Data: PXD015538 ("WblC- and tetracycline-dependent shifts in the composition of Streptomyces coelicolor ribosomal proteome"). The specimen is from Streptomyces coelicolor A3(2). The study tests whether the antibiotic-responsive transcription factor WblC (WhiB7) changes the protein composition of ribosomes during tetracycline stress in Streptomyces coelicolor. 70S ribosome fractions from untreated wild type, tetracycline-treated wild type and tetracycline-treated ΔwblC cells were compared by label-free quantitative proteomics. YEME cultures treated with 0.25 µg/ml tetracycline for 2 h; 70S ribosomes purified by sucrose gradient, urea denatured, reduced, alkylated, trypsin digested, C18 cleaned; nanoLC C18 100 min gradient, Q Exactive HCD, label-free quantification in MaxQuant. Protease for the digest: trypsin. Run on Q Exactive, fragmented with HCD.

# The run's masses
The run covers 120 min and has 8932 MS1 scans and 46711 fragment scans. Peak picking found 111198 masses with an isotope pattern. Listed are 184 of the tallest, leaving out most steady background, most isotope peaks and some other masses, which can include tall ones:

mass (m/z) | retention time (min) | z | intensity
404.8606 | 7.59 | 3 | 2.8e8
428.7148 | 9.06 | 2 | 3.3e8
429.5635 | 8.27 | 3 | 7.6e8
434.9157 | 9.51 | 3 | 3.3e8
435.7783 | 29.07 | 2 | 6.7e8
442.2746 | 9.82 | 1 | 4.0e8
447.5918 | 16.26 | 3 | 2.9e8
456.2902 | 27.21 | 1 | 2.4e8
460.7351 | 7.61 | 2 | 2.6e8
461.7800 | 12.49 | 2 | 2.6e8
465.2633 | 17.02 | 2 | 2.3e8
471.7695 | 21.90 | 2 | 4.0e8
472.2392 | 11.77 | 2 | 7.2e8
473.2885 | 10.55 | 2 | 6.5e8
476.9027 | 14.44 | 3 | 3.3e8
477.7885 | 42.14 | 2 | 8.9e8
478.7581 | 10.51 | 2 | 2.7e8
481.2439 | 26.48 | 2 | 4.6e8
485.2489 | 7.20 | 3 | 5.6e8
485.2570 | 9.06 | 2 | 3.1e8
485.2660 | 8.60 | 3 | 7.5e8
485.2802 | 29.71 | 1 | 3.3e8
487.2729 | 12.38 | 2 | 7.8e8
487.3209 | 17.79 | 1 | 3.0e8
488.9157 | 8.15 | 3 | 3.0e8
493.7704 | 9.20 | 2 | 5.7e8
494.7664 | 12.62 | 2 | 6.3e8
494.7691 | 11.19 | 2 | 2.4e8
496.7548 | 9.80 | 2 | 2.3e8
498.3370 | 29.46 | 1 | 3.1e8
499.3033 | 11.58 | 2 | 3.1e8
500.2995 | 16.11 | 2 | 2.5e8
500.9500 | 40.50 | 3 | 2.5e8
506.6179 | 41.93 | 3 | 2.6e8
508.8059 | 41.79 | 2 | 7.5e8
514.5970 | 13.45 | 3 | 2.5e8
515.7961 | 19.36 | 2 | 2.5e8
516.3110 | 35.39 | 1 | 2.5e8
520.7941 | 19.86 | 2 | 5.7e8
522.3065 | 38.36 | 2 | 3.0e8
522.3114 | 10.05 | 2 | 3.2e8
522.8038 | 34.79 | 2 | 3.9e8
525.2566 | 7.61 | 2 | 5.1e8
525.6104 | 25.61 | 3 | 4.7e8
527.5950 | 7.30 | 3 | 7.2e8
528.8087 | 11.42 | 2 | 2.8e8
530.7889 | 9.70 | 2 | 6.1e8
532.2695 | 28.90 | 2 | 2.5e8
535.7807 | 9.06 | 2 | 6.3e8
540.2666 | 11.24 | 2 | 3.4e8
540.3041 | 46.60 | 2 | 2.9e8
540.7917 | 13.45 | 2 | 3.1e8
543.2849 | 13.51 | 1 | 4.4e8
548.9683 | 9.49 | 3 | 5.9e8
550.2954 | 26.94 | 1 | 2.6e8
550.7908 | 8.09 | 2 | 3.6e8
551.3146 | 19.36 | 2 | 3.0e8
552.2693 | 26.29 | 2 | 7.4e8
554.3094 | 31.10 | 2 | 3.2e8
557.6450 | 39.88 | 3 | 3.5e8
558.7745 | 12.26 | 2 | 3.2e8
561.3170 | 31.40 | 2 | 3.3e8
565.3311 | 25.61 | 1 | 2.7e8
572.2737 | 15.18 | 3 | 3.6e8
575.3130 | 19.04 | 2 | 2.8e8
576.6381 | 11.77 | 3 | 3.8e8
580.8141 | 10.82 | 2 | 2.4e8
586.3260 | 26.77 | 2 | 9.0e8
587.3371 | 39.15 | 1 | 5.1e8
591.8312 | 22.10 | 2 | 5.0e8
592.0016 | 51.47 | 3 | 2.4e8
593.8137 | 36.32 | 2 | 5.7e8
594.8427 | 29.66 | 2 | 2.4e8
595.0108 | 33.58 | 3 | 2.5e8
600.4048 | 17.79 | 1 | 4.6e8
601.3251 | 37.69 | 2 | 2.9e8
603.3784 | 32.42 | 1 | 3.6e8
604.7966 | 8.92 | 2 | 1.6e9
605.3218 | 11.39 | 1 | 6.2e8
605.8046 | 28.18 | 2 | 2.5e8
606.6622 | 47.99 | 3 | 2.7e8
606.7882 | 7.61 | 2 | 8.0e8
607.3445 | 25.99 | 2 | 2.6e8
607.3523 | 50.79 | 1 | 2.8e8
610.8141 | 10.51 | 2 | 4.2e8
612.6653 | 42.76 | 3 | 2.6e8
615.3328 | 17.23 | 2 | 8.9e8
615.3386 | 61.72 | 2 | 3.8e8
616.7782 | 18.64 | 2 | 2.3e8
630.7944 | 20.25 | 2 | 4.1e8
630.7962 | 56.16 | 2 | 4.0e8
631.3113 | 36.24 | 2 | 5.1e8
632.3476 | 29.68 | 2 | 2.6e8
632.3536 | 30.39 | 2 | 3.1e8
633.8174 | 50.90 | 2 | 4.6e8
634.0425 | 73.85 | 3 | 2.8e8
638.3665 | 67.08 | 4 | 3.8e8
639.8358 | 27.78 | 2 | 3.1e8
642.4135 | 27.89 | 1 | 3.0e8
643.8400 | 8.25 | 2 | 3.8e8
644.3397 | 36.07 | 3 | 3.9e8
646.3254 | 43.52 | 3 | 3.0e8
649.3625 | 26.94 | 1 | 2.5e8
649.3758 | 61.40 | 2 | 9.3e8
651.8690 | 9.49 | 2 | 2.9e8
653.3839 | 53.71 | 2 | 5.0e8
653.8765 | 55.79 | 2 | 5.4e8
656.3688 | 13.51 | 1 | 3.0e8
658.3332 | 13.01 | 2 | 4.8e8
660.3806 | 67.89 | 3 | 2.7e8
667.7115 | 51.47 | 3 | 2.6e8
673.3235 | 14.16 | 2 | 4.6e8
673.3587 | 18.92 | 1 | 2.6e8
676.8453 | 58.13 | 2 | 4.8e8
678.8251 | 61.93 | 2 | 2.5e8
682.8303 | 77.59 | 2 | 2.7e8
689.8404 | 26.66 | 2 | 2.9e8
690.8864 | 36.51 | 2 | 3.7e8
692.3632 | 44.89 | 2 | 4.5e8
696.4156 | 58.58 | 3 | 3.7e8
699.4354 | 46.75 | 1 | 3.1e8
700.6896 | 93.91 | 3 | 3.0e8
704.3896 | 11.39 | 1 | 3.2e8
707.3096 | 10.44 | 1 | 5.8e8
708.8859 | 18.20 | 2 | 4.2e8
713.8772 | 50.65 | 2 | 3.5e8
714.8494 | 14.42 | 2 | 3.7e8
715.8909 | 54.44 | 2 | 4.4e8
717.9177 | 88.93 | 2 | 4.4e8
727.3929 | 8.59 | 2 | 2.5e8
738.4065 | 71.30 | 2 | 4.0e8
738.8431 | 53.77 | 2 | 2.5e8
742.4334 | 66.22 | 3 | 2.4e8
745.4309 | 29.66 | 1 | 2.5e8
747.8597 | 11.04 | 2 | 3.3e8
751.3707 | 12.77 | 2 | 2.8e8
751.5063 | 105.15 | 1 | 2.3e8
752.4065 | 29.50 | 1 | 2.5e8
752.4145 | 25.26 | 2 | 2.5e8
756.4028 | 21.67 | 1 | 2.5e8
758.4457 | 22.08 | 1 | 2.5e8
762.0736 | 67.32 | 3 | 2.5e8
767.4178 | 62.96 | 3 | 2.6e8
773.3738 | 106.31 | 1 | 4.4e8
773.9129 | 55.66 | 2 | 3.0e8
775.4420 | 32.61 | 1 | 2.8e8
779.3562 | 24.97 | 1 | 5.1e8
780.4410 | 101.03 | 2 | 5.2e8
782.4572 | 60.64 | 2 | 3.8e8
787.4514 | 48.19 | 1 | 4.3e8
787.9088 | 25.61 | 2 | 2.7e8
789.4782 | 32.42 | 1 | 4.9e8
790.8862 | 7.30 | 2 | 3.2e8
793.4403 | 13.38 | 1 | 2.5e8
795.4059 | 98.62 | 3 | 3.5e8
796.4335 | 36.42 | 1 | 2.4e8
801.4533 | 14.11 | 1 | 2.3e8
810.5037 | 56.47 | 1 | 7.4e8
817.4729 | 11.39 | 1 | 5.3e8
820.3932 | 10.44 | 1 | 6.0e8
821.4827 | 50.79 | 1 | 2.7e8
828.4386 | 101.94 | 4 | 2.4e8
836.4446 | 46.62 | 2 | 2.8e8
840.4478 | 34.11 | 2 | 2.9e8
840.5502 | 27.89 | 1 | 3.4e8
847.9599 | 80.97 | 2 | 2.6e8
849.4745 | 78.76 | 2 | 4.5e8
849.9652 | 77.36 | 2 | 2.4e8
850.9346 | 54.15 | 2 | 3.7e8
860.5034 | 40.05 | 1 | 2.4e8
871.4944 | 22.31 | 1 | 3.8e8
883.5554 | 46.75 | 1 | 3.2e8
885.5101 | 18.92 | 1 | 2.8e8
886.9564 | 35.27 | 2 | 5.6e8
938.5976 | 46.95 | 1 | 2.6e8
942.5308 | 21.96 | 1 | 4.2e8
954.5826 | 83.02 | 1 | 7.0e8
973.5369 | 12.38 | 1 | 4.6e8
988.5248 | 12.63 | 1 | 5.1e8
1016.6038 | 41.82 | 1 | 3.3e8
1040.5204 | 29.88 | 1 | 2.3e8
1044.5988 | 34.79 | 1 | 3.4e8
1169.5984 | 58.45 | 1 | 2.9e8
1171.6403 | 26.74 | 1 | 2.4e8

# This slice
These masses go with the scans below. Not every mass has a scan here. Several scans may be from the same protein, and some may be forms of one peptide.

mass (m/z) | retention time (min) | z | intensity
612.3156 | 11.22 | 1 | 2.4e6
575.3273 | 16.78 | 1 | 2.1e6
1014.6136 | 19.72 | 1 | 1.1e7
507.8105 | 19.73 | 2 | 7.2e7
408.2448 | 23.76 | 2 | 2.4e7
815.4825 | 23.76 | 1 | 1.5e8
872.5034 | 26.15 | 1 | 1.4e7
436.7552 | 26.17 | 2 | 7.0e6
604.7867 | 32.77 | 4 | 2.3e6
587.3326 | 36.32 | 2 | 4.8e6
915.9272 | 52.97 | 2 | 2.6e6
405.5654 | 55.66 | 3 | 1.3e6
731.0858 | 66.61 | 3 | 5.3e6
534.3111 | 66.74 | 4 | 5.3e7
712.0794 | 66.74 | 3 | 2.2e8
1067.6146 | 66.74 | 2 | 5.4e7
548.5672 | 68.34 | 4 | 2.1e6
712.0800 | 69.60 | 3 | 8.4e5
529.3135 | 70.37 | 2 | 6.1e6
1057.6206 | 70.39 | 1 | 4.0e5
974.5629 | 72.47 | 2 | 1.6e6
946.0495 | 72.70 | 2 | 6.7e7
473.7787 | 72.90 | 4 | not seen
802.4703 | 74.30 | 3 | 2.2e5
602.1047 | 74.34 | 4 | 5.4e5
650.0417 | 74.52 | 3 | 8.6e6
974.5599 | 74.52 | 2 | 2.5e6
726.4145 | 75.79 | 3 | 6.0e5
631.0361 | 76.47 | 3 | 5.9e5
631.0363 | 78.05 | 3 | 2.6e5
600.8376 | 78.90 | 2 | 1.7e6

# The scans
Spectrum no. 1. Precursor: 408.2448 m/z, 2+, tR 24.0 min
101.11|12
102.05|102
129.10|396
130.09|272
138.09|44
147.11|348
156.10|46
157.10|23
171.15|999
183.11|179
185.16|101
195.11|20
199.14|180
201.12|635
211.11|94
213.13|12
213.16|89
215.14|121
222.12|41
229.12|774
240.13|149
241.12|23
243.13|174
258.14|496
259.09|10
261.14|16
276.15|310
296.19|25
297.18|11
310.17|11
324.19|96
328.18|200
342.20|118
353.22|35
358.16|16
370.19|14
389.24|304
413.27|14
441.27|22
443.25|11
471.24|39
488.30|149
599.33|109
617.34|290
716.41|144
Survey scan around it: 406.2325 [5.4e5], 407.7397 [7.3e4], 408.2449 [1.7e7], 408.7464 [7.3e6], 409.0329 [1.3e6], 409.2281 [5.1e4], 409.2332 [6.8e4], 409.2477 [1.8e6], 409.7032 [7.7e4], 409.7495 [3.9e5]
Sequence: VVEVLEK (prob. 0.99)
Peak identities:
101.11  Imm-K
102.05  Imm-E
129.10  y1-H2O
130.09  y1-NH3
147.11  y1
171.15  a2
185.16  int. VL-CO
199.14  b2
201.12  int. VE-CO
211.11  int. VE-H2O
213.16  int. VL
215.14  int. LE-CO
229.12  int. VE
243.13  int. LE
258.14  y2-H2O
276.15  y2
310.17  b3-H2O
324.19  int. EVL-H2O
328.18  b3
342.20  int. EVL
389.24  y3
441.27  int. VEVL
471.24  int. EVLE
488.30  y4
599.33  y5-H2O
617.34  y5
716.41  y6

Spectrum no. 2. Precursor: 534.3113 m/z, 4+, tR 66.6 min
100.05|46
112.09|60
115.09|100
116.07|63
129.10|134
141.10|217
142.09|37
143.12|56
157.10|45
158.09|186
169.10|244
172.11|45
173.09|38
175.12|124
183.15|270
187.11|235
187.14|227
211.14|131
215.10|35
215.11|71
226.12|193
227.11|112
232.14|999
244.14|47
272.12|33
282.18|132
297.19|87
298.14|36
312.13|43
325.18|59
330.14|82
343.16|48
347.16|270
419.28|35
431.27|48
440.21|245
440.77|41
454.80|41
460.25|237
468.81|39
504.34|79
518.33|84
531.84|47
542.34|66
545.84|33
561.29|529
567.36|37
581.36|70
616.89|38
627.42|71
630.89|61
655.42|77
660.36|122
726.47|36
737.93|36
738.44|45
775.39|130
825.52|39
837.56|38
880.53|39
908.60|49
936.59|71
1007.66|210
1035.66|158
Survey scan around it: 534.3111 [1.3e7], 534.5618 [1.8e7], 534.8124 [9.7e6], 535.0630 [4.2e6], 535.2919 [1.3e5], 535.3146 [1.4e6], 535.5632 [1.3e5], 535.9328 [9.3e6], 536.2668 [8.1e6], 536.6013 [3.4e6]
Sequence: SRIGKLPIAVPAGVDVTIDGR (prob. 0.99)
Peak identities:
112.09  Imm-R-NH3
129.10  int. GV-CO
141.10  int. PA-CO
157.10  int. GV
158.09  y1-NH3
169.10  int. PA
175.12  y1
183.15  int. LP-CO
187.11  int. VD-CO
211.14  int. LP
215.10  int. VD
215.11  y2-NH3
226.12  int. PAG
227.11  b2-NH3
232.14  y2
244.14  b2
272.12  int. GVD
282.18  int. PIA
325.18  int. VPAG
330.14  y3-NH3
343.16  int. AGVD
347.16  y3
440.21  int. PAGVD
460.25  y4
518.33  b10++
542.34  b5
561.29  y5
627.42  a6
630.89  b13++
655.42  b6
660.36  y6
737.93  b15++
738.44  b15++ isotope
775.39  y7
908.60  a9
936.59  b9
1007.66  a10
1035.66  b10

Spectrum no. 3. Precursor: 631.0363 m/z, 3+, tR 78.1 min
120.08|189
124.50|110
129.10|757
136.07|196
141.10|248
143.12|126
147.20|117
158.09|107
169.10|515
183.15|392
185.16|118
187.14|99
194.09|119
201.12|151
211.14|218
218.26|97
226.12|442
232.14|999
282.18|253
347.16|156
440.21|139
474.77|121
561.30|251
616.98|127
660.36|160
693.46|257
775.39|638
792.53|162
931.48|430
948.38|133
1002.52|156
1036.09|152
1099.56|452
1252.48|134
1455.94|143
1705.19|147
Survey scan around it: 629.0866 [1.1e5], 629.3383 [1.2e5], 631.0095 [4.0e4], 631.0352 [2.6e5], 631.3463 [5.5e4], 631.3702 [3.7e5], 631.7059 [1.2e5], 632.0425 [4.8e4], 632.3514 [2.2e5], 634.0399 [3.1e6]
Relative to scan 2, this peptide measures about 243.13 Da lighter. The peaks in common include scan 2's y2, y3, y5, y6 and y7. Moved by the same mass: that scan's b9 to 693.46 (b7 here), b10 to 792.53 (b8 here).
Sequence: IGKLPIAVPAGVDVTIDGR (prob. 0.99)
Peak identities:
141.10  b3-H2O++
143.12  a2
158.09  y1-NH3
169.10  int. PA
183.15  int. LP-CO
201.12  int. VT
211.14  int. LP
226.12  int. PAG
232.14  y2
282.18  b3-NH3
347.16  y3
440.21  int. PAGVD
561.30  y5
660.36  y6
693.46  b7
775.39  y7
792.53  b8
931.48  y9
1002.52  y10
1099.56  y11

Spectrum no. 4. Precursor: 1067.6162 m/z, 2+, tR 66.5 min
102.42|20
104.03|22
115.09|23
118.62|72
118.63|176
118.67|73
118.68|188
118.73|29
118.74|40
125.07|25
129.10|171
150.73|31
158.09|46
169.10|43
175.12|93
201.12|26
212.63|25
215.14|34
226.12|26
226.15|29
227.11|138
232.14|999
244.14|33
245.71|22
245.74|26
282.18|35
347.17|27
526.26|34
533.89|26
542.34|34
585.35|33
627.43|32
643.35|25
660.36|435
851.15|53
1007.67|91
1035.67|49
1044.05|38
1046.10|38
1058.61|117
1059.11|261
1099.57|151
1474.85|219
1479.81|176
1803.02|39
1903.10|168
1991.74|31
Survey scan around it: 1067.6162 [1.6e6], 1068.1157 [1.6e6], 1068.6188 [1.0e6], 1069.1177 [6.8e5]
Same neutral mass as scan 2, at another charge and at about the same time. Shared peaks include that scan's b2, b5, b10, y1, y2, y3 and y6.
Sequence: SRIGKLPIAVPAGVDVTIDGR (prob. 0.90)
Peak identities:
158.09  y1-NH3
169.10  int. PA
175.12  y1
201.12  int. VT
215.14  int. TI
226.12  int. PAG
227.11  b2-NH3
232.14  y2
244.14  b2
282.18  int. PIA
347.17  y3
542.34  b5
643.35  y6-NH3
660.36  y6
1007.67  a10
1035.67  b10
1058.61  parent-H2O++
1059.11  parent-NH3++
1099.57  y11
1474.85  b15
1479.81  y15
1903.10  b19

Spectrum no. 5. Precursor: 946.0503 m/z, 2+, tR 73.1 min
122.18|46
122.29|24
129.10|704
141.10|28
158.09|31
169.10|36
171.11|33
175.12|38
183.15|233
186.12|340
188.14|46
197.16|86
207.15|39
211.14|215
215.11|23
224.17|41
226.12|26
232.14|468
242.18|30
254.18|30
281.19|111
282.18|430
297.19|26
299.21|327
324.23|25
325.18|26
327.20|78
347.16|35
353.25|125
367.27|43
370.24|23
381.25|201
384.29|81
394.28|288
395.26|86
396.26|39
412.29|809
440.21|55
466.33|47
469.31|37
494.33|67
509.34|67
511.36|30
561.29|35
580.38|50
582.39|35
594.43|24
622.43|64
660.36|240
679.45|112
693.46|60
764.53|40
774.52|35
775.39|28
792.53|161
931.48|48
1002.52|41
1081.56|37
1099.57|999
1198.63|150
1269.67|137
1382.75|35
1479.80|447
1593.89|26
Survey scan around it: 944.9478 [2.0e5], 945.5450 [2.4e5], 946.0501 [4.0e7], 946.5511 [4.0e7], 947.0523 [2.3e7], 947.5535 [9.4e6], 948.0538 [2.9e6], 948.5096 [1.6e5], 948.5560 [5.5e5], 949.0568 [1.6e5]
The same neutral mass as scan 3, in a different charge state, but 5 min earlier. Shared peaks include that scan's y2, y3, y5, y6, y7, y9, y10 and y11.
Sequence: IGKLPIAVPAGVDVTIDGR (prob. 0.99)
Peak identities:
141.10  int. PA-CO
158.09  y1-NH3
169.10  int. PA
171.11  b2
175.12  y1
183.15  int. LP-CO
186.12  int. GK
211.14  int. LP
215.11  y2-NH3
226.12  int. PAG
232.14  y2
242.18  int. KL
281.19  b3-H2O
282.18  b3-NH3
299.21  b3
324.23  int. LPI
325.18  int. VPAG
347.16  y3
381.25  int. PIAV
384.29  a4
394.28  b4-H2O
395.26  b4-NH3
396.26  int. GKLP
412.29  b4
440.21  int. PAGVD
509.34  b5
561.29  y5
594.43  a6
622.43  b6
660.36  y6
693.46  b7
764.53  a8
774.52  b8-H2O
775.39  y7
792.53  b8
931.48  y9
1002.52  y10
1081.56  y11-H2O
1099.57  y11
1198.63  y12
1269.67  y13
1382.75  y14
1479.80  y15

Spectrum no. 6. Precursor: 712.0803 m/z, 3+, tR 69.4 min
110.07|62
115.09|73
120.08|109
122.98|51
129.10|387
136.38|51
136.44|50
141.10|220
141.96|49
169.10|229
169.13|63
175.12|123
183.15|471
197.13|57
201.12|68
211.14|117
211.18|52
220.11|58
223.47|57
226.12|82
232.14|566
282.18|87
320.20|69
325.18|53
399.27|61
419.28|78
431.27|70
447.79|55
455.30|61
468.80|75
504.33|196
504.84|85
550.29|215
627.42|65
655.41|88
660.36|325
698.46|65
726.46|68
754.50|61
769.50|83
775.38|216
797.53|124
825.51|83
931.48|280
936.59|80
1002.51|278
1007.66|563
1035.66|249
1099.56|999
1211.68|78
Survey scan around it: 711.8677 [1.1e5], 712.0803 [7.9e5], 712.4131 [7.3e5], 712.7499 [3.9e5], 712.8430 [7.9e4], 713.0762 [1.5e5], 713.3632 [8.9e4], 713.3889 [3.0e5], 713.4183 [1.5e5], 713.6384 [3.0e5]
Same neutral mass as scan 4, at another charge, but 3 min later. Shared peaks include that scan's b10, y1, y2, y6 and y11.
Sequence: SRIGKLPIAVPAGVDVTIDGR (prob. 0.90)
Peak identities:
141.10  int. PA-CO
169.10  int. PA
169.13  int. VP-CO
175.12  y1
183.15  int. LP-CO
197.13  int. VP
201.12  int. VT
211.14  int. LP
226.12  int. PAG
232.14  y2
282.18  int. PIA
325.18  int. VPAG
455.30  int. RIGK
468.80  b9++
550.29  y11++
627.42  a6
655.41  b6
660.36  y6
931.48  y9
936.59  b9
1002.51  y10
1007.66  a10
1035.66  b10
1099.56  y11

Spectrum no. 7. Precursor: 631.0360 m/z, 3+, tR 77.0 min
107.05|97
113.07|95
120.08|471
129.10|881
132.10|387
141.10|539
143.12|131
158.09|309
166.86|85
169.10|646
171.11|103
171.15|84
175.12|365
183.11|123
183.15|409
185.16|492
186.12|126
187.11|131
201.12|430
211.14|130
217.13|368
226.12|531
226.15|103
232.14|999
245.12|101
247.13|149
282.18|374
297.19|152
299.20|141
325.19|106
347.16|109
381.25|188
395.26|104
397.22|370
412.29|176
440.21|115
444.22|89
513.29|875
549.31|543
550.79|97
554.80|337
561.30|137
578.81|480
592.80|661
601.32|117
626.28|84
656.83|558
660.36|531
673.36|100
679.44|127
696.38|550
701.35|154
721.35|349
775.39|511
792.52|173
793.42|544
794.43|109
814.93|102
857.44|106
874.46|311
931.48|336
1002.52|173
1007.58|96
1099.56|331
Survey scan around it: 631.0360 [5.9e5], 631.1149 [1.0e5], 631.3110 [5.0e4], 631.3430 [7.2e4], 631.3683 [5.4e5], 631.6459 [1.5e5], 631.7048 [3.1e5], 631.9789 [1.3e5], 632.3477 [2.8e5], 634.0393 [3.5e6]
The same neutral mass as scan 5, in a different charge state, but 4 min later. Shared peaks include scan 5's y2, y3, y5, y6, y7, y9, y10 and y11.
Sequence: IGKLPIAVPAGVDVTIDGR (prob. 0.99)
Peak identities:
141.10  b3-H2O++
143.12  a2
158.09  y1-NH3
171.11  b2
175.12  y1
226.12  int. PAG
232.14  y2
282.18  b3-NH3
299.20  b3
325.19  int. VPAG
347.16  y3
381.25  int. PIAV
395.26  b4-NH3
412.29  b4
440.21  int. PAGVD
561.30  y5
660.36  y6
775.39  y7
792.52  b8
857.44  y8-NH3
874.46  y8
931.48  y9
1002.52  y10
1099.56  y11

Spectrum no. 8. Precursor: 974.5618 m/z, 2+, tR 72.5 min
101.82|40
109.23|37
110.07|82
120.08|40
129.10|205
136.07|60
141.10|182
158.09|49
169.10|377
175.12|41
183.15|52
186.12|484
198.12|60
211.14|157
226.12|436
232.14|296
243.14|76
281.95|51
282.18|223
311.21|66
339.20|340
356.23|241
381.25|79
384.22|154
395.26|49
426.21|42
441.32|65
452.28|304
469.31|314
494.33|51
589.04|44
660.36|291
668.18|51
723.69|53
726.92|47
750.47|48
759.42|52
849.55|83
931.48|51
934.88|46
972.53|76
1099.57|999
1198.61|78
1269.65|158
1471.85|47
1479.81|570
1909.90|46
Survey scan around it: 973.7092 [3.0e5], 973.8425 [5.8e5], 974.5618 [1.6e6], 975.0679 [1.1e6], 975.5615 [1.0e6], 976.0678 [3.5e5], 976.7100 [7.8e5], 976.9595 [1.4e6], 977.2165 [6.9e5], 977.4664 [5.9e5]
Sequence: IGK(cam)LPIAVPAGVDVTIDGR (prob. 0.20) / (cam)-IGKLPIAVPAGVDVTIDGR (prob. 0.15)
Peak identities (top candidate):
141.10  int. PA-CO
158.09  y1-NH3
169.10  int. PA
175.12  y1
183.15  int. LP-CO
211.14  int. LP
226.12  int. PAG
232.14  y2
243.14  int. GK(cam)
282.18  int. PIA
339.20  b3-NH3
356.23  b3
381.25  int. PIAV
395.26  int. LPIA
441.32  a4
452.28  b4-NH3
469.31  b4
660.36  y6
750.47  b7
849.55  b8
931.48  y9
1099.57  y11
1471.85  b15-NH3
1479.81  y15

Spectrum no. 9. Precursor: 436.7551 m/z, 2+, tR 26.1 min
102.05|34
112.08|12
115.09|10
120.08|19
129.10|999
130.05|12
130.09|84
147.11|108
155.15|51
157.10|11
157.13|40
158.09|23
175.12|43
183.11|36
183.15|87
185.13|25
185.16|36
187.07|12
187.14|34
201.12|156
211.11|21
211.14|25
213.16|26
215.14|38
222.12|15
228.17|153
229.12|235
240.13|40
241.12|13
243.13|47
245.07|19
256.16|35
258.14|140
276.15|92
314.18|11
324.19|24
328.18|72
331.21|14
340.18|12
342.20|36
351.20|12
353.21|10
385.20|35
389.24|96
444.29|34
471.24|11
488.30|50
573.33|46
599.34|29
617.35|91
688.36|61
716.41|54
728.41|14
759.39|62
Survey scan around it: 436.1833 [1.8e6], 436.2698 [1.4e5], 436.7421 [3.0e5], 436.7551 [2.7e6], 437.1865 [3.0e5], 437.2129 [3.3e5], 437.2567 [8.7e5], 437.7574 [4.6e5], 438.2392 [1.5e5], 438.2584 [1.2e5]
Against scan 1, the neutral mass is about 57.02 Da heavier. The peaks in common include scan 1's y1, y2, y3, y4, y5 and y6. Shifted by that mass: scan 1's b2 to 256.16, b3 to 385.20.
Sequence: (cam)-VVEVLEK (prob. 0.90)
Peak identities:
102.05  Imm-E
129.10  a1
130.09  y1-NH3
147.11  y1
157.10  b1
185.16  int. VL-CO
201.12  int. VE-CO
211.11  int. VE-H2O
213.16  int. VL
215.14  int. LE-CO
228.17  a2
229.12  int. VE
243.13  int. LE
256.16  b2
258.14  y2-H2O
276.15  y2
324.19  int. EVL-H2O
328.18  int. VEV
342.20  int. EVL
385.20  b3
389.24  y3
471.24  int. EVLE
488.30  y4
599.34  y5-H2O
617.35  y5
716.41  y6

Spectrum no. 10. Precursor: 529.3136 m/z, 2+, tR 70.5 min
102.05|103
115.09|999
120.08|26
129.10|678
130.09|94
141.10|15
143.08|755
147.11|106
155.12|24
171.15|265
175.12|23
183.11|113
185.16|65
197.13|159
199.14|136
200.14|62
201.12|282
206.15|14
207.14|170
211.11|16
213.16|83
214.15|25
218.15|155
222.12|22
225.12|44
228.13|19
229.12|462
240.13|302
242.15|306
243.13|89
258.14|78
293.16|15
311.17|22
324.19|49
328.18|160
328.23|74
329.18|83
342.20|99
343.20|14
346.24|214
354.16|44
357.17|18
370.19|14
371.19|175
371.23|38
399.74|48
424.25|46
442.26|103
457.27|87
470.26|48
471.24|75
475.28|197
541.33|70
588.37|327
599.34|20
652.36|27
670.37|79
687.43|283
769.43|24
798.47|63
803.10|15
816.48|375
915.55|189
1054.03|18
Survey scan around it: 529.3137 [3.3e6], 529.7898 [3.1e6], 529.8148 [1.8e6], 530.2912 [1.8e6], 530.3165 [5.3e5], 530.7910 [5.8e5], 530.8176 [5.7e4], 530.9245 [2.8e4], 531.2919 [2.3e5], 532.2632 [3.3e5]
Sequence: (carb)-VVEVLEKAK (prob. 0.90)
Peak identities:
102.05  Imm-E
115.09  a1
129.10  y1-H2O
130.09  y1-NH3
143.08  b1
147.11  y1
185.16  int. VL-CO
200.14  y2-H2O
201.12  y2-NH3
211.11  int. VE-H2O
213.16  int. VL
214.15  a2
218.15  y2
225.12  int. LE-H2O
229.12  int. VE
240.13  int. EK-H2O
242.15  b2
243.13  int. LE
258.14  int. EK
311.17  int. EKA-H2O
324.19  int. EVL-H2O
328.18  int. VEV
328.23  y3-H2O
329.18  int. EKA
342.20  int. EVL
343.20  a3
346.24  y3
371.19  b3
371.23  int. LEK
399.74  y7-H2O++
442.26  a4
457.27  y4-H2O
470.26  b4
471.24  int. EVLE
475.28  y4
588.37  y5
687.43  y6
798.47  y7-H2O
816.48  y7
915.55  y8

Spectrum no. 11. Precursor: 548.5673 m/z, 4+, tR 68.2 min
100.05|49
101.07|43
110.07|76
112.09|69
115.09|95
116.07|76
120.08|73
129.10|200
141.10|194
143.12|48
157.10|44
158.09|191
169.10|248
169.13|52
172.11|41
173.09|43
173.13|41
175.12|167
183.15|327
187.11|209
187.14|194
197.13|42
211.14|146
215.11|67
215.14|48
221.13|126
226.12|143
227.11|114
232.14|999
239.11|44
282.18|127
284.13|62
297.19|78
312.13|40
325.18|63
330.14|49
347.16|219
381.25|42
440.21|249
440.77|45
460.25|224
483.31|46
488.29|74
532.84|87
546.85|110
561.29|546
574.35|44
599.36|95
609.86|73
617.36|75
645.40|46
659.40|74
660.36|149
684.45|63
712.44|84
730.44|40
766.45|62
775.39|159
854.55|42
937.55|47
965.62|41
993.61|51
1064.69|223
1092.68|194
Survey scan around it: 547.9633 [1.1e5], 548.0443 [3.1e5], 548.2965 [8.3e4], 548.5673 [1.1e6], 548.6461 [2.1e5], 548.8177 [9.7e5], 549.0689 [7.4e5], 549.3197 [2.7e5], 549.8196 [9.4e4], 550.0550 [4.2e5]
Against scan 6, this peptide measures about 57.02 Da heavier. Shared peaks include scan 6's y1, y2 and y6. Shifted by that mass: scan 6's b6 to 712.44, b9 to 993.61, b10 to 1092.68.
Sequence: (cam)-SRIGKLPIAVPAGVDVTIDGR (prob. 0.65) / SRIGK(cam)LPIAVPAGVDVTIDGR (prob. 0.05)
Peak identities (top candidate):
112.09  Imm-R-NH3
129.10  int. GV-CO
141.10  int. PA-CO
157.10  int. GV
158.09  y1-NH3
169.10  int. PA
169.13  int. VP-CO
175.12  y1
183.15  int. LP-CO
187.14  int. TI-CO
197.13  int. VP
211.14  int. LP
215.11  y2-NH3
215.14  int. TI
226.12  int. PAG
232.14  y2
282.18  int. PIA
284.13  b2-NH3
325.18  int. VPAG
330.14  y3-NH3
347.16  y3
381.25  int. PIAV
440.21  int. PAGVD
460.25  y4
546.85  b10++
561.29  y5
599.36  b5
659.40  b13++
660.36  y6
684.45  a6
712.44  b6
766.45  b15++
775.39  y7
965.62  a9
993.61  b9
1064.69  a10
1092.68  b10

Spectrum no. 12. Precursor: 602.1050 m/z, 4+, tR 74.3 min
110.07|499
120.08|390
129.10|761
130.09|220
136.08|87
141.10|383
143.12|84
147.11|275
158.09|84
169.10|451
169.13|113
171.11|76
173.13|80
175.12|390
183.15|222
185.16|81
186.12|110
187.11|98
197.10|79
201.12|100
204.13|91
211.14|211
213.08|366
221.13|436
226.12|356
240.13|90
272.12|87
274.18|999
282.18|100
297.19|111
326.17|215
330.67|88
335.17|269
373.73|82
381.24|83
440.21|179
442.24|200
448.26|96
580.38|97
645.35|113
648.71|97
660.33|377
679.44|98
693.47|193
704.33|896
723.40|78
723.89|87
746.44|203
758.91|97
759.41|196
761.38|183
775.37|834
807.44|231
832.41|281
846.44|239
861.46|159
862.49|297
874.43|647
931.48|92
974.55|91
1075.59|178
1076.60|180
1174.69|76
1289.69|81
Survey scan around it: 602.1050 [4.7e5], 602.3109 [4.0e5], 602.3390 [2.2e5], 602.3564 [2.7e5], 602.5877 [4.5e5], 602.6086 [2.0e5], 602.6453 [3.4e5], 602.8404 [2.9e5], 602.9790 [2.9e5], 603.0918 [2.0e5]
Against scan 3, this peptide measures about 514.30 Da heavier. Recurring here: scan 3's b7. Moved by the same mass: scan 3's y2 to 746.44 (y7 here), y3 to 861.46 (y8 here), y5 to 1075.59 (y10 here), y6 to 1174.69 (y11 here), y7 to 1289.69 (y12 here).
Sequence: IGKLPIAVPAGVDVTIDGRTVSVK (prob. 0.90)
Peak identities:
129.10  y1-H2O
130.09  y1-NH3
141.10  b3-H2O++
143.12  a2
147.11  y1
171.11  b2
282.18  b3-NH3
373.73  y7++
645.35  y12++
693.47  b7
723.40  y14++
746.44  y7
758.91  y15++
807.44  y16++
861.46  y8
974.55  y9
1075.59  y10
1076.60  y10 isotope
1174.69  y11
1289.69  y12

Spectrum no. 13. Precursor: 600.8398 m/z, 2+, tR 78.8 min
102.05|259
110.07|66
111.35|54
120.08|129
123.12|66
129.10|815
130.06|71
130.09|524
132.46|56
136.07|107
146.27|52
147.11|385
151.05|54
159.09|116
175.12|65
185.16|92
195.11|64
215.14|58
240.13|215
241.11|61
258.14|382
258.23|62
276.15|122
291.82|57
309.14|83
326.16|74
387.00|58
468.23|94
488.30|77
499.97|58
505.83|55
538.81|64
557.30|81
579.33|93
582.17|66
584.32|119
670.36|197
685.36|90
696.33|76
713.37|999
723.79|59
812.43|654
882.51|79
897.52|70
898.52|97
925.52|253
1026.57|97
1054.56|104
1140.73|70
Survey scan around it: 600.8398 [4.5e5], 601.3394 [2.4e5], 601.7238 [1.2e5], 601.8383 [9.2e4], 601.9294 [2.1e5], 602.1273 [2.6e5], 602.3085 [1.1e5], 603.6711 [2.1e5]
Against scan 9, the neutral mass is about 328.17 Da heavier. Recurring here: scan 9's y1, y2 and y4. Shifted by that mass: that scan's b2 to 584.32 (b4 here), b3 to 713.37 (b5 here).
Sequence: (carb)-WRVVEVLEK (prob. 0.75)
Peak identities:
102.05  Imm-E
129.10  y1-H2O
130.09  y1-NH3
147.11  y1
159.09  Imm-W
258.14  y2-H2O
276.15  y2
468.23  b3-NH3
488.30  y4
584.32  b4
696.33  b5-NH3
713.37  b5
812.43  b6
897.52  a7
925.52  b7
1026.57  a8
1054.56  b8

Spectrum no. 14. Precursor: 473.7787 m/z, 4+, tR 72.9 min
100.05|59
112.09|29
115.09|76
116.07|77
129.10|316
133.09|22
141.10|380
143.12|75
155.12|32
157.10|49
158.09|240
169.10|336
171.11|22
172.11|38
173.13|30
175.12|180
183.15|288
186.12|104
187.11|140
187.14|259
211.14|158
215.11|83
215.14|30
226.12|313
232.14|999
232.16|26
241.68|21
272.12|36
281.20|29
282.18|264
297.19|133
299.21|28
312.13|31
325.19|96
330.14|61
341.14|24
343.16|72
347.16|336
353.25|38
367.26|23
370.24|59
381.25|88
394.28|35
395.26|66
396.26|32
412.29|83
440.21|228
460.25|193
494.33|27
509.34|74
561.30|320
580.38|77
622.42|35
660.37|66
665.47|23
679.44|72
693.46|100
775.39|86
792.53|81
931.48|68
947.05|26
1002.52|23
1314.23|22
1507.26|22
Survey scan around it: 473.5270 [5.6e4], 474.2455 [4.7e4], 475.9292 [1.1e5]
Sequence: IGKLPIAVPAGVDVTIDGR with an M+1 precursor (prob. 0.99)
Peak identities:
112.09  Imm-R-NH3
129.10  int. GV-CO
141.10  b3-H2O++
143.12  a2
157.10  int. GV
158.09  y1-NH3
169.10  int. PA
171.11  b2
175.12  y1
183.15  int. LP-CO
186.12  int. GK
187.14  int. TI-CO
211.14  int. LP
215.11  y2-NH3
215.14  int. TI
226.12  int. PAG
232.14  y2
272.12  int. GVD
281.20  b3-H2O
282.18  b3-NH3
299.21  b3
325.19  int. VPAG
330.14  y3-NH3
343.16  int. AGVD
347.16  y3
381.25  int. PIAV
394.28  b4-H2O
395.26  b4-NH3
412.29  b4
440.21  int. PAGVD
460.25  y4
509.34  b5
561.30  y5
622.42  b6
660.37  y6
665.47  a7
693.46  b7
775.39  y7
792.53  b8
931.48  y9
1002.52  y10

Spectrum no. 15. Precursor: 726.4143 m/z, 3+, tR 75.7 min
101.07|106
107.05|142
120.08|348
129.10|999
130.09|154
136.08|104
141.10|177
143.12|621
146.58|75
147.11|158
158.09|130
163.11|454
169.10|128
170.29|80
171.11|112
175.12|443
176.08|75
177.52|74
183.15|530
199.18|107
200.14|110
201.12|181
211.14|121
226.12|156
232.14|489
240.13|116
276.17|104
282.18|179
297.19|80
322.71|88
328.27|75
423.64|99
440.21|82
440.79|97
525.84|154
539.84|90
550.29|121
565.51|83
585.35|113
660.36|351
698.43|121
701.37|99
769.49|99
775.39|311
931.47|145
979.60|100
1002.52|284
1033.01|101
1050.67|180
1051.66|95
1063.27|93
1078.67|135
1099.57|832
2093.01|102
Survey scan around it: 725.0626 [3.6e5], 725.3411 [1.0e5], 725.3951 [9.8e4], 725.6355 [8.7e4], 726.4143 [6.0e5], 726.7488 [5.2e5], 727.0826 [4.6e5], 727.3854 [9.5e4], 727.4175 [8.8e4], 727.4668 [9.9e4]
Relative to scan 6, the neutral mass is about 43.00 Da heavier. The peaks in common include scan 6's y1, y2, y6, y9, y10, y11 and y11++. Moved by the same mass: that scan's b6 to 698.43, b9 to 979.60, b10 to 1078.67.
Sequence: (carb)-SRIGKLPIAVPAGVDVTIDGR (prob. 0.50) / SRIGK(carb)LPIAVPAGVDVTIDGR (prob. 0.20)
Peak identities (top candidate):
158.09  y1-NH3
175.12  y1
226.12  int. PAG
232.14  y2
282.18  int. PIA
440.21  int. PAGVD
539.84  b10++
550.29  y11++
585.35  b5
660.36  y6
698.43  b6
775.39  y7
931.47  y9
979.60  b9
1002.52  y10
1050.67  a10
1078.67  b10
1099.57  y11

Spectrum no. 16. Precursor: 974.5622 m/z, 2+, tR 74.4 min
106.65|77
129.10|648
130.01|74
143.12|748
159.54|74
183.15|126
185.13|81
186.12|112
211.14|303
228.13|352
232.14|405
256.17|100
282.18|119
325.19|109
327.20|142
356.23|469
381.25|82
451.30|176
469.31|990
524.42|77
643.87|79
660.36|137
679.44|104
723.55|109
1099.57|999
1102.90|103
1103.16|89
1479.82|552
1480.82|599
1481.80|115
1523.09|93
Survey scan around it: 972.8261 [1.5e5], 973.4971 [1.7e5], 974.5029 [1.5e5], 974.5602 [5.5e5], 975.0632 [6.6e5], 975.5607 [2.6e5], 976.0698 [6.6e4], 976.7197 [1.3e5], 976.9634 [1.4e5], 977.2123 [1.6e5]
Sequence: (cam)-IGKLPIAVPAGVDVTIDGR (prob. 0.30) / IGK(cam)LPIAVPAGVDVTIDGR (prob. 0.05)
Peak identities (top candidate):
143.12  a1
183.15  int. LP-CO
185.13  int. IA
186.12  int. GK
211.14  int. LP
228.13  b2
232.14  y2
282.18  int. PIA
325.19  int. VPAG
356.23  b3
381.25  int. PIAV
451.30  b4-H2O
469.31  b4
660.36  y6
679.44  b6
1099.57  y11

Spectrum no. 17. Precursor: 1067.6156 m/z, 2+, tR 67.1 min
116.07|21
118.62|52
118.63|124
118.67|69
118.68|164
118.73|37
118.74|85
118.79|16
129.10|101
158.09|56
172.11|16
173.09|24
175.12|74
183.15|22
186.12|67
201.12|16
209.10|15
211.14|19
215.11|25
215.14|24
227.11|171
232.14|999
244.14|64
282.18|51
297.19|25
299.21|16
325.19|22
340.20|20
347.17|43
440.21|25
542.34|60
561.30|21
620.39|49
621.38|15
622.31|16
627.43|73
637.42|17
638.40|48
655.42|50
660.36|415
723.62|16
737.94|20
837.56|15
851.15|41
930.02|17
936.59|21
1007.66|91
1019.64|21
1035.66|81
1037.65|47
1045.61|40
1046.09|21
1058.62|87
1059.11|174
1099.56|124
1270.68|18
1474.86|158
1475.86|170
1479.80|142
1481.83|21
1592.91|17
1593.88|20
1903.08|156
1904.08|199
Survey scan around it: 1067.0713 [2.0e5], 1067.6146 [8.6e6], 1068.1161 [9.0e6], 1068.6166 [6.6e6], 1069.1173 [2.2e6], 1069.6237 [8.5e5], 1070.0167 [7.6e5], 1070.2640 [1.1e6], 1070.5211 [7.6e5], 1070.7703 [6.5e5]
The same neutral mass as scan 2, in a different charge state and at about the same time. Shared peaks include scan 2's b9, b10, b15++, y1, y2, y3, y5 and y6.
Sequence: SRIGKLPIAVPAGVDVTIDGR (prob. 0.99)
Peak identities:
158.09  y1-NH3
175.12  y1
183.15  int. LP-CO
186.12  int. GK
201.12  int. VT
211.14  int. LP
215.11  y2-NH3
215.14  int. TI
227.11  b2-NH3
232.14  y2
244.14  b2
282.18  int. PIA
299.21  int. IGK
325.19  int. VPAG
340.20  b3-NH3
347.17  y3
440.21  int. PAGVD
542.34  b5
561.30  y5
627.43  a6
637.42  b6-H2O
638.40  b6-NH3
655.42  b6
660.36  y6
737.94  b15++
936.59  b9
1007.66  a10
1035.66  b10
1058.62  parent-H2O++
1059.11  parent-NH3++
1099.56  y11
1474.86  b15
1475.86  b15 isotope
1479.80  y15
1592.91  y16
1903.08  b19
1904.08  b19 isotope

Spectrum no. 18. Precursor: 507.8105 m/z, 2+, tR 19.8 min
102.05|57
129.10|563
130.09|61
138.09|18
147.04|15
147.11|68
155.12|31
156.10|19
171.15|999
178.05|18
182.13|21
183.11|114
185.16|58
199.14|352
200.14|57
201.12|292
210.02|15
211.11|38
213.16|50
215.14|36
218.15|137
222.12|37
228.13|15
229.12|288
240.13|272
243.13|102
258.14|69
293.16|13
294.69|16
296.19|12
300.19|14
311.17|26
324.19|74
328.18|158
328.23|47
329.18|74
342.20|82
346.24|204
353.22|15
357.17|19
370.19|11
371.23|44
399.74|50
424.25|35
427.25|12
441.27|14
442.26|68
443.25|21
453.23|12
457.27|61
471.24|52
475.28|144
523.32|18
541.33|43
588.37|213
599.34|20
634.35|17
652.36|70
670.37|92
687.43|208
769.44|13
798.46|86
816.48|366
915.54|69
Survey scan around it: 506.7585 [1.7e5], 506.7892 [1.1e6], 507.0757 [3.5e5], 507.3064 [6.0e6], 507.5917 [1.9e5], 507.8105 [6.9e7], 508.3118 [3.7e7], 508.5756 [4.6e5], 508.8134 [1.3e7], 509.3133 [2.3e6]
Relative to scan 10, this peptide measures about 43.01 Da lighter. The peaks in common include that scan's y1, y2, y3, y4, y5, y6, y7 and y8. Shifted by that mass: that scan's b2 to 199.14, b3 to 328.18, b4 to 427.25.
Sequence: VVEVLEKAK (prob. 0.99)
Peak identities:
102.05  Imm-E
129.10  y1-H2O
130.09  y1-NH3
147.11  y1
171.15  a2
185.16  int. VL-CO
199.14  b2
200.14  y2-H2O
201.12  y2-NH3
211.11  int. VE-H2O
213.16  int. VL
215.14  int. LE-CO
218.15  y2
229.12  int. VE
240.13  int. EK-H2O
243.13  int. LE
258.14  int. EK
294.69  y5++
300.19  a3
311.17  int. EKA-H2O
324.19  int. EVL-H2O
328.18  b3
328.23  y3-H2O
329.18  int. EKA
342.20  int. EVL
346.24  y3
353.22  int. LEK-H2O
371.23  int. LEK
399.74  y7-H2O++
427.25  b4
441.27  int. VEVL
442.26  int. LEKA
457.27  y4-H2O
471.24  int. EVLE
475.28  y4
588.37  y5
687.43  y6
798.46  y7-H2O
816.48  y7
915.54  y8

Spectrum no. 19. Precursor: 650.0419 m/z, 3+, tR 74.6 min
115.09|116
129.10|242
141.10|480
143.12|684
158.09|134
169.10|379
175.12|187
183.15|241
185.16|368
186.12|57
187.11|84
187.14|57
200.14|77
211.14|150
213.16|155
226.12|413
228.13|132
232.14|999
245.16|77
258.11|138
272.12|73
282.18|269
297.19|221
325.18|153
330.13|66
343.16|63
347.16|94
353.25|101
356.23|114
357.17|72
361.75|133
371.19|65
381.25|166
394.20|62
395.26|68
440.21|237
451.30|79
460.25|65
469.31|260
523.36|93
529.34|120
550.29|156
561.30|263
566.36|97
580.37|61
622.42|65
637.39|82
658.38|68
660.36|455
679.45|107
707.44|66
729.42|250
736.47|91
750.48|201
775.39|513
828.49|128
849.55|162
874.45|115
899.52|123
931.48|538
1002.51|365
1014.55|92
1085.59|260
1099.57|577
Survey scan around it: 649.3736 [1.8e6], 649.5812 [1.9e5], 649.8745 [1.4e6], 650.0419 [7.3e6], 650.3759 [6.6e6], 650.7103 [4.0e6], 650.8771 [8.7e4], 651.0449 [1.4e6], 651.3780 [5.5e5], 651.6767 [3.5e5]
Relative to scan 3, this peptide measures about 57.02 Da heavier. Recurring here: scan 3's y2, y3, y5, y6, y7, y9, y10 and y11. Moved by the same mass: scan 3's b7 to 750.48, b8 to 849.55.
Sequence: (cam)-IGKLPIAVPAGVDVTIDGR (prob. 0.70)
Peak identities:
141.10  int. PA-CO
143.12  a1
158.09  y1-NH3
169.10  int. PA
175.12  y1
183.15  int. LP-CO
186.12  int. GK
200.14  a2
211.14  int. LP
226.12  int. PAG
228.13  b2
232.14  y2
272.12  int. GVD
282.18  int. PIA
325.18  int. VPAG
330.13  y3-NH3
343.16  int. AGVD
347.16  y3
356.23  b3
371.19  int. GVDV
381.25  int. PIAV
395.26  int. LPIA
440.21  int. PAGVD
451.30  b4-H2O
460.25  y4
469.31  b4
550.29  y11++
561.30  y5
566.36  b5
660.36  y6
679.45  b6
750.48  b7
775.39  y7
849.55  b8
874.45  y8
931.48  y9
1002.51  y10
1099.57  y11

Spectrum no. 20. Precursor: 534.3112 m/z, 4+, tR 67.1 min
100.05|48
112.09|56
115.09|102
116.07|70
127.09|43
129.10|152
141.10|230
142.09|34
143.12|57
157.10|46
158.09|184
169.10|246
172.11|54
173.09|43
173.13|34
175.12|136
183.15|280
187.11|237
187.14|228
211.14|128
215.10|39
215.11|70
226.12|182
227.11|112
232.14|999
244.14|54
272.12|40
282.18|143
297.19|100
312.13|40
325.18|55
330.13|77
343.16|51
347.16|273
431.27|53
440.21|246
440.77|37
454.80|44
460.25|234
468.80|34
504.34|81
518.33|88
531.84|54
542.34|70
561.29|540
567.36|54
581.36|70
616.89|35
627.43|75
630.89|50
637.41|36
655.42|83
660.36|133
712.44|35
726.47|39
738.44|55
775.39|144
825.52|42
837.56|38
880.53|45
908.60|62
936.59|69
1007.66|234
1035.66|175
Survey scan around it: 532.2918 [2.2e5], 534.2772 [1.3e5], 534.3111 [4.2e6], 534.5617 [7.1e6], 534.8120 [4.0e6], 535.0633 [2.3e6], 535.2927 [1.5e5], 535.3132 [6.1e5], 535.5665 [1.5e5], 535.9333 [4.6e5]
The same precursor as scan 2. The peaks in common include that scan's b13++, y1, y2, y3, y4, y5, y6 and y7.
Sequence: SRIGKLPIAVPAGVDVTIDGR (prob. 0.99)
Peak identities:
112.09  Imm-R-NH3
129.10  int. GV-CO
141.10  int. PA-CO
157.10  int. GV
158.09  y1-NH3
169.10  int. PA
175.12  y1
183.15  int. LP-CO
187.11  int. VD-CO
211.14  int. LP
215.10  int. VD
215.11  y2-NH3
226.12  int. PAG
227.11  b2-NH3
232.14  y2
244.14  b2
272.12  int. GVD
282.18  int. PIA
325.18  int. VPAG
330.13  y3-NH3
343.16  int. AGVD
347.16  y3
440.21  int. PAGVD
460.25  y4
468.80  b9++
518.33  b10++
542.34  b5
561.29  y5
627.43  a6
630.89  b13++
637.41  b6-H2O
655.42  b6
660.36  y6
775.39  y7
908.60  a9
936.59  b9
1007.66  a10
1035.66  b10

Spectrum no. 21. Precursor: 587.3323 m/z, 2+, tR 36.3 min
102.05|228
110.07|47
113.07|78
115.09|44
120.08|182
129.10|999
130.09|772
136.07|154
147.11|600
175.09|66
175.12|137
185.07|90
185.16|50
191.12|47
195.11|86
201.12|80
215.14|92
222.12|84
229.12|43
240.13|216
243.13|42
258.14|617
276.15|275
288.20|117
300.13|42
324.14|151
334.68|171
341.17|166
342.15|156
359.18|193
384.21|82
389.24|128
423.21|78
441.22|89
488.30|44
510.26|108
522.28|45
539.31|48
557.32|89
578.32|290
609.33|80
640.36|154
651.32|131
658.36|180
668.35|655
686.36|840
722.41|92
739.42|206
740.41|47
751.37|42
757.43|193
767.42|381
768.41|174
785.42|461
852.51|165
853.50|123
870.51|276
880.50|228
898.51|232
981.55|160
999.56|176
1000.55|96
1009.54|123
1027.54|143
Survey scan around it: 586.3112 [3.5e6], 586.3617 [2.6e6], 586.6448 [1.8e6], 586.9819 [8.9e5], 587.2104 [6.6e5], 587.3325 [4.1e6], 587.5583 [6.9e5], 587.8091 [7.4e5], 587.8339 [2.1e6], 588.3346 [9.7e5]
Against scan 9, this peptide measures about 301.15 Da heavier. The peaks in common include scan 9's y1, y2, y3 and y4. Moved by the same mass: scan 9's b2 to 557.32 (b4 here), b3 to 686.36 (b5 here).
Sequence: W(ox)RVVEVLEK (prob. 0.75)
Peak identities:
102.05  Imm-E
129.10  y1-H2O
130.09  y1-NH3
147.11  y1
175.09  a1
201.12  int. VE-CO
215.14  int. LE-CO
229.12  int. VE
243.13  int. LE
258.14  y2-H2O
276.15  y2
334.68  b5-H2O++
341.17  b2-H2O
342.15  b2-NH3
359.18  b2
384.21  b6-H2O++
389.24  y3
441.22  b3-NH3
488.30  y4
539.31  b4-H2O
557.32  b4
578.32  parent-H2O++
658.36  a5
668.35  b5-H2O
686.36  b5
757.43  a6
767.42  b6-H2O
785.42  b6
880.50  b7-H2O
898.51  b7
999.56  a8
1009.54  b8-H2O
1027.54  b8

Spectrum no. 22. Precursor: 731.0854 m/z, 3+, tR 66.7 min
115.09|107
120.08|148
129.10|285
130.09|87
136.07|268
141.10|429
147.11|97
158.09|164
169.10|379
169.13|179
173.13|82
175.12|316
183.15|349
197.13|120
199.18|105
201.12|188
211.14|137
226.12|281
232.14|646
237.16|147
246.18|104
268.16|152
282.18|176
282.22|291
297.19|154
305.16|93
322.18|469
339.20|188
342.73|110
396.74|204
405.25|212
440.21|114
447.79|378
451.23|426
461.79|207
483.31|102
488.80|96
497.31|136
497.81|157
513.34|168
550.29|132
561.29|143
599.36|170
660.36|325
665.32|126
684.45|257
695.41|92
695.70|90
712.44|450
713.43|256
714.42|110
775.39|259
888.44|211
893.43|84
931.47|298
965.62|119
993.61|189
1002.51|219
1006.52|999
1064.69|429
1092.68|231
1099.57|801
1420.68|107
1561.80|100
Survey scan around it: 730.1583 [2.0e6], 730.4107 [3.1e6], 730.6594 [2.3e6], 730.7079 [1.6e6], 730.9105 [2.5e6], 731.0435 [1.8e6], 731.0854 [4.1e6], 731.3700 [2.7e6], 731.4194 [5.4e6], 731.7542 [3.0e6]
Sequence: (cam)-SRIGKLPIAVPAGVDVTIDGR (prob. 0.45) / SRIGK(cam)LPIAVPAGVDVTIDGR (prob. 0.30)
Peak identities (top candidate):
158.09  y1-NH3
175.12  y1
226.12  int. PAG
232.14  y2
268.16  int. AVP
282.18  int. PIA
396.74  b7-NH3++
405.25  b7++
440.21  int. PAGVD
461.79  b8++
488.80  b9-NH3++
497.31  b9++
497.81  b9++ isotope
550.29  y11++
561.29  y5
599.36  b5
660.36  y6
684.45  a6
712.44  b6
775.39  y7
931.47  y9
965.62  a9
993.61  b9
1002.51  y10
1064.69  a10
1092.68  b10
1099.57  y11

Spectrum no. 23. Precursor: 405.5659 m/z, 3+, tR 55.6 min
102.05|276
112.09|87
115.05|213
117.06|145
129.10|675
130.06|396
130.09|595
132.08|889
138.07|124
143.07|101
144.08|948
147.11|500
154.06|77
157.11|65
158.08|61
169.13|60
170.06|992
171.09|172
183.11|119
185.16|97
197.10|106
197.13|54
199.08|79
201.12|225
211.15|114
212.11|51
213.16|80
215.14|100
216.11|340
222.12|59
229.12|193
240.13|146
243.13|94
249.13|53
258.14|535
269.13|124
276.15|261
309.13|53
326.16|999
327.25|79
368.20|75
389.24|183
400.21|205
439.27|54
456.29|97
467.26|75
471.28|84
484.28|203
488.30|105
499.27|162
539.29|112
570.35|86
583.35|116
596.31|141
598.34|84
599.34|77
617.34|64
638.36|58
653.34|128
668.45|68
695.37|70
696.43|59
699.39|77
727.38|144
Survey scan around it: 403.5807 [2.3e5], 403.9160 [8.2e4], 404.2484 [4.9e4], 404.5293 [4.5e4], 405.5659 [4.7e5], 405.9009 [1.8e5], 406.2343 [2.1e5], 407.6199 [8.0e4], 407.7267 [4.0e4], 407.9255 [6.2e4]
Against scan 9, this peptide measures about 342.18 Da heavier. Recurring here: scan 9's y1, y2, y3, y4 and y5. Shifted by that mass: scan 9's b1 to 499.27 (b3 here), b2 to 598.34 (b4 here), b3 to 727.38 (b5 here).
Sequence: (cam)-WRVVEVLEK (prob. 0.60)
Peak identities:
102.05  Imm-E
112.09  Imm-R-NH3
129.10  y1-H2O
130.09  y1-NH3
147.11  y1
216.11  a1
258.14  y2-H2O
276.15  y2
389.24  y3
400.21  b2
471.28  a3
484.28  int. RVVE
488.30  y4
499.27  b3
570.35  a4
598.34  b4
599.34  y5-H2O
617.34  y5
699.39  y6-NH3
727.38  b5

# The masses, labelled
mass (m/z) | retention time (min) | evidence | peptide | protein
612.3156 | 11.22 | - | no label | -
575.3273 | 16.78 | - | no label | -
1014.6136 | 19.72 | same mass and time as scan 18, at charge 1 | VVEVLEKAK | rpsQ
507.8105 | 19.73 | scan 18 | VVEVLEKAK | rpsQ
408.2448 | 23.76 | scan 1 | VVEVLEK | rpsQ
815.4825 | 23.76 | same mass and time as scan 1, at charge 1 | VVEVLEK | rpsQ
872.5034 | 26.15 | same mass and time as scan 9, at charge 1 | (cam)-VVEVLEK | rpsQ
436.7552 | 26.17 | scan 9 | (cam)-VVEVLEK | rpsQ
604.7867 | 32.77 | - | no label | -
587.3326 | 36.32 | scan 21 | W(ox)RVVEVLEK (uncertain) | rpsQ, if the peptide is right
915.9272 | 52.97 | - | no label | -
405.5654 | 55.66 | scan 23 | (cam)-WRVVEVLEK (uncertain) | rpsQ, if the peptide is right
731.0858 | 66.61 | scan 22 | (cam)-SRIGKLPIAVPAGVDVTIDGR (only a guess) | rplF, if the peptide is right
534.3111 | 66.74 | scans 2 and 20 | SRIGKLPIAVPAGVDVTIDGR | rplF
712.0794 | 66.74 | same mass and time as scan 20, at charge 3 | SRIGKLPIAVPAGVDVTIDGR | rplF
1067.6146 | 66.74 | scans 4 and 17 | SRIGKLPIAVPAGVDVTIDGR | rplF
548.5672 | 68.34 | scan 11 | (cam)-SRIGKLPIAVPAGVDVTIDGR (uncertain) | rplF, if the peptide is right
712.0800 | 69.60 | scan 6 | SRIGKLPIAVPAGVDVTIDGR | rplF
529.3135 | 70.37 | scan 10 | (carb)-VVEVLEKAK | rpsQ
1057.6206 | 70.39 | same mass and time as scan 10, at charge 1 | (carb)-VVEVLEKAK | rpsQ
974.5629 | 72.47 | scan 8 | IGK(cam)LPIAVPAGVDVTIDGR (only a guess) | rplF, if the peptide is right
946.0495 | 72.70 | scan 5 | IGKLPIAVPAGVDVTIDGR | rplF
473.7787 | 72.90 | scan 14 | IGKLPIAVPAGVDVTIDGR with an M+1 precursor | rplF
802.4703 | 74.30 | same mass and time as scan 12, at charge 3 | IGKLPIAVPAGVDVTIDGRTVSVK | rplF
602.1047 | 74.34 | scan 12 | IGKLPIAVPAGVDVTIDGRTVSVK | rplF
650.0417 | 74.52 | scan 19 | (cam)-IGKLPIAVPAGVDVTIDGR (uncertain) | rplF, if the peptide is right
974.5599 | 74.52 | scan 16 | (cam)-IGKLPIAVPAGVDVTIDGR (only a guess) | rplF, if the peptide is right
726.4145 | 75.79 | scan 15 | (carb)-SRIGKLPIAVPAGVDVTIDGR (uncertain) | rplF, if the peptide is right
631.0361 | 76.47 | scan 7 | IGKLPIAVPAGVDVTIDGR | rplF
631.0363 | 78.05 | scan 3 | IGKLPIAVPAGVDVTIDGR | rplF
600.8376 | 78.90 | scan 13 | (carb)-WRVVEVLEK (uncertain) | rpsQ, if the peptide is right

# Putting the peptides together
- Scans 1, 9, 10 and 18: 2 peptides of Small ribosomal subunit protein uS17 (rpsQ, Q9L0D1). These scans cover residues 87-95 of its 95 residues. Scans 13, 21 and 23 may belong here too.
- Scans 2, 3, 4, 5, 6, 7, 12, 14, 17 and 20: 3 peptides of Large ribosomal subunit protein uL6 (rplF, P46786). These scans cover residues 2-27 of its 179 residues. Scans 8, 11, 15, 16, 19 and 22 may belong here too.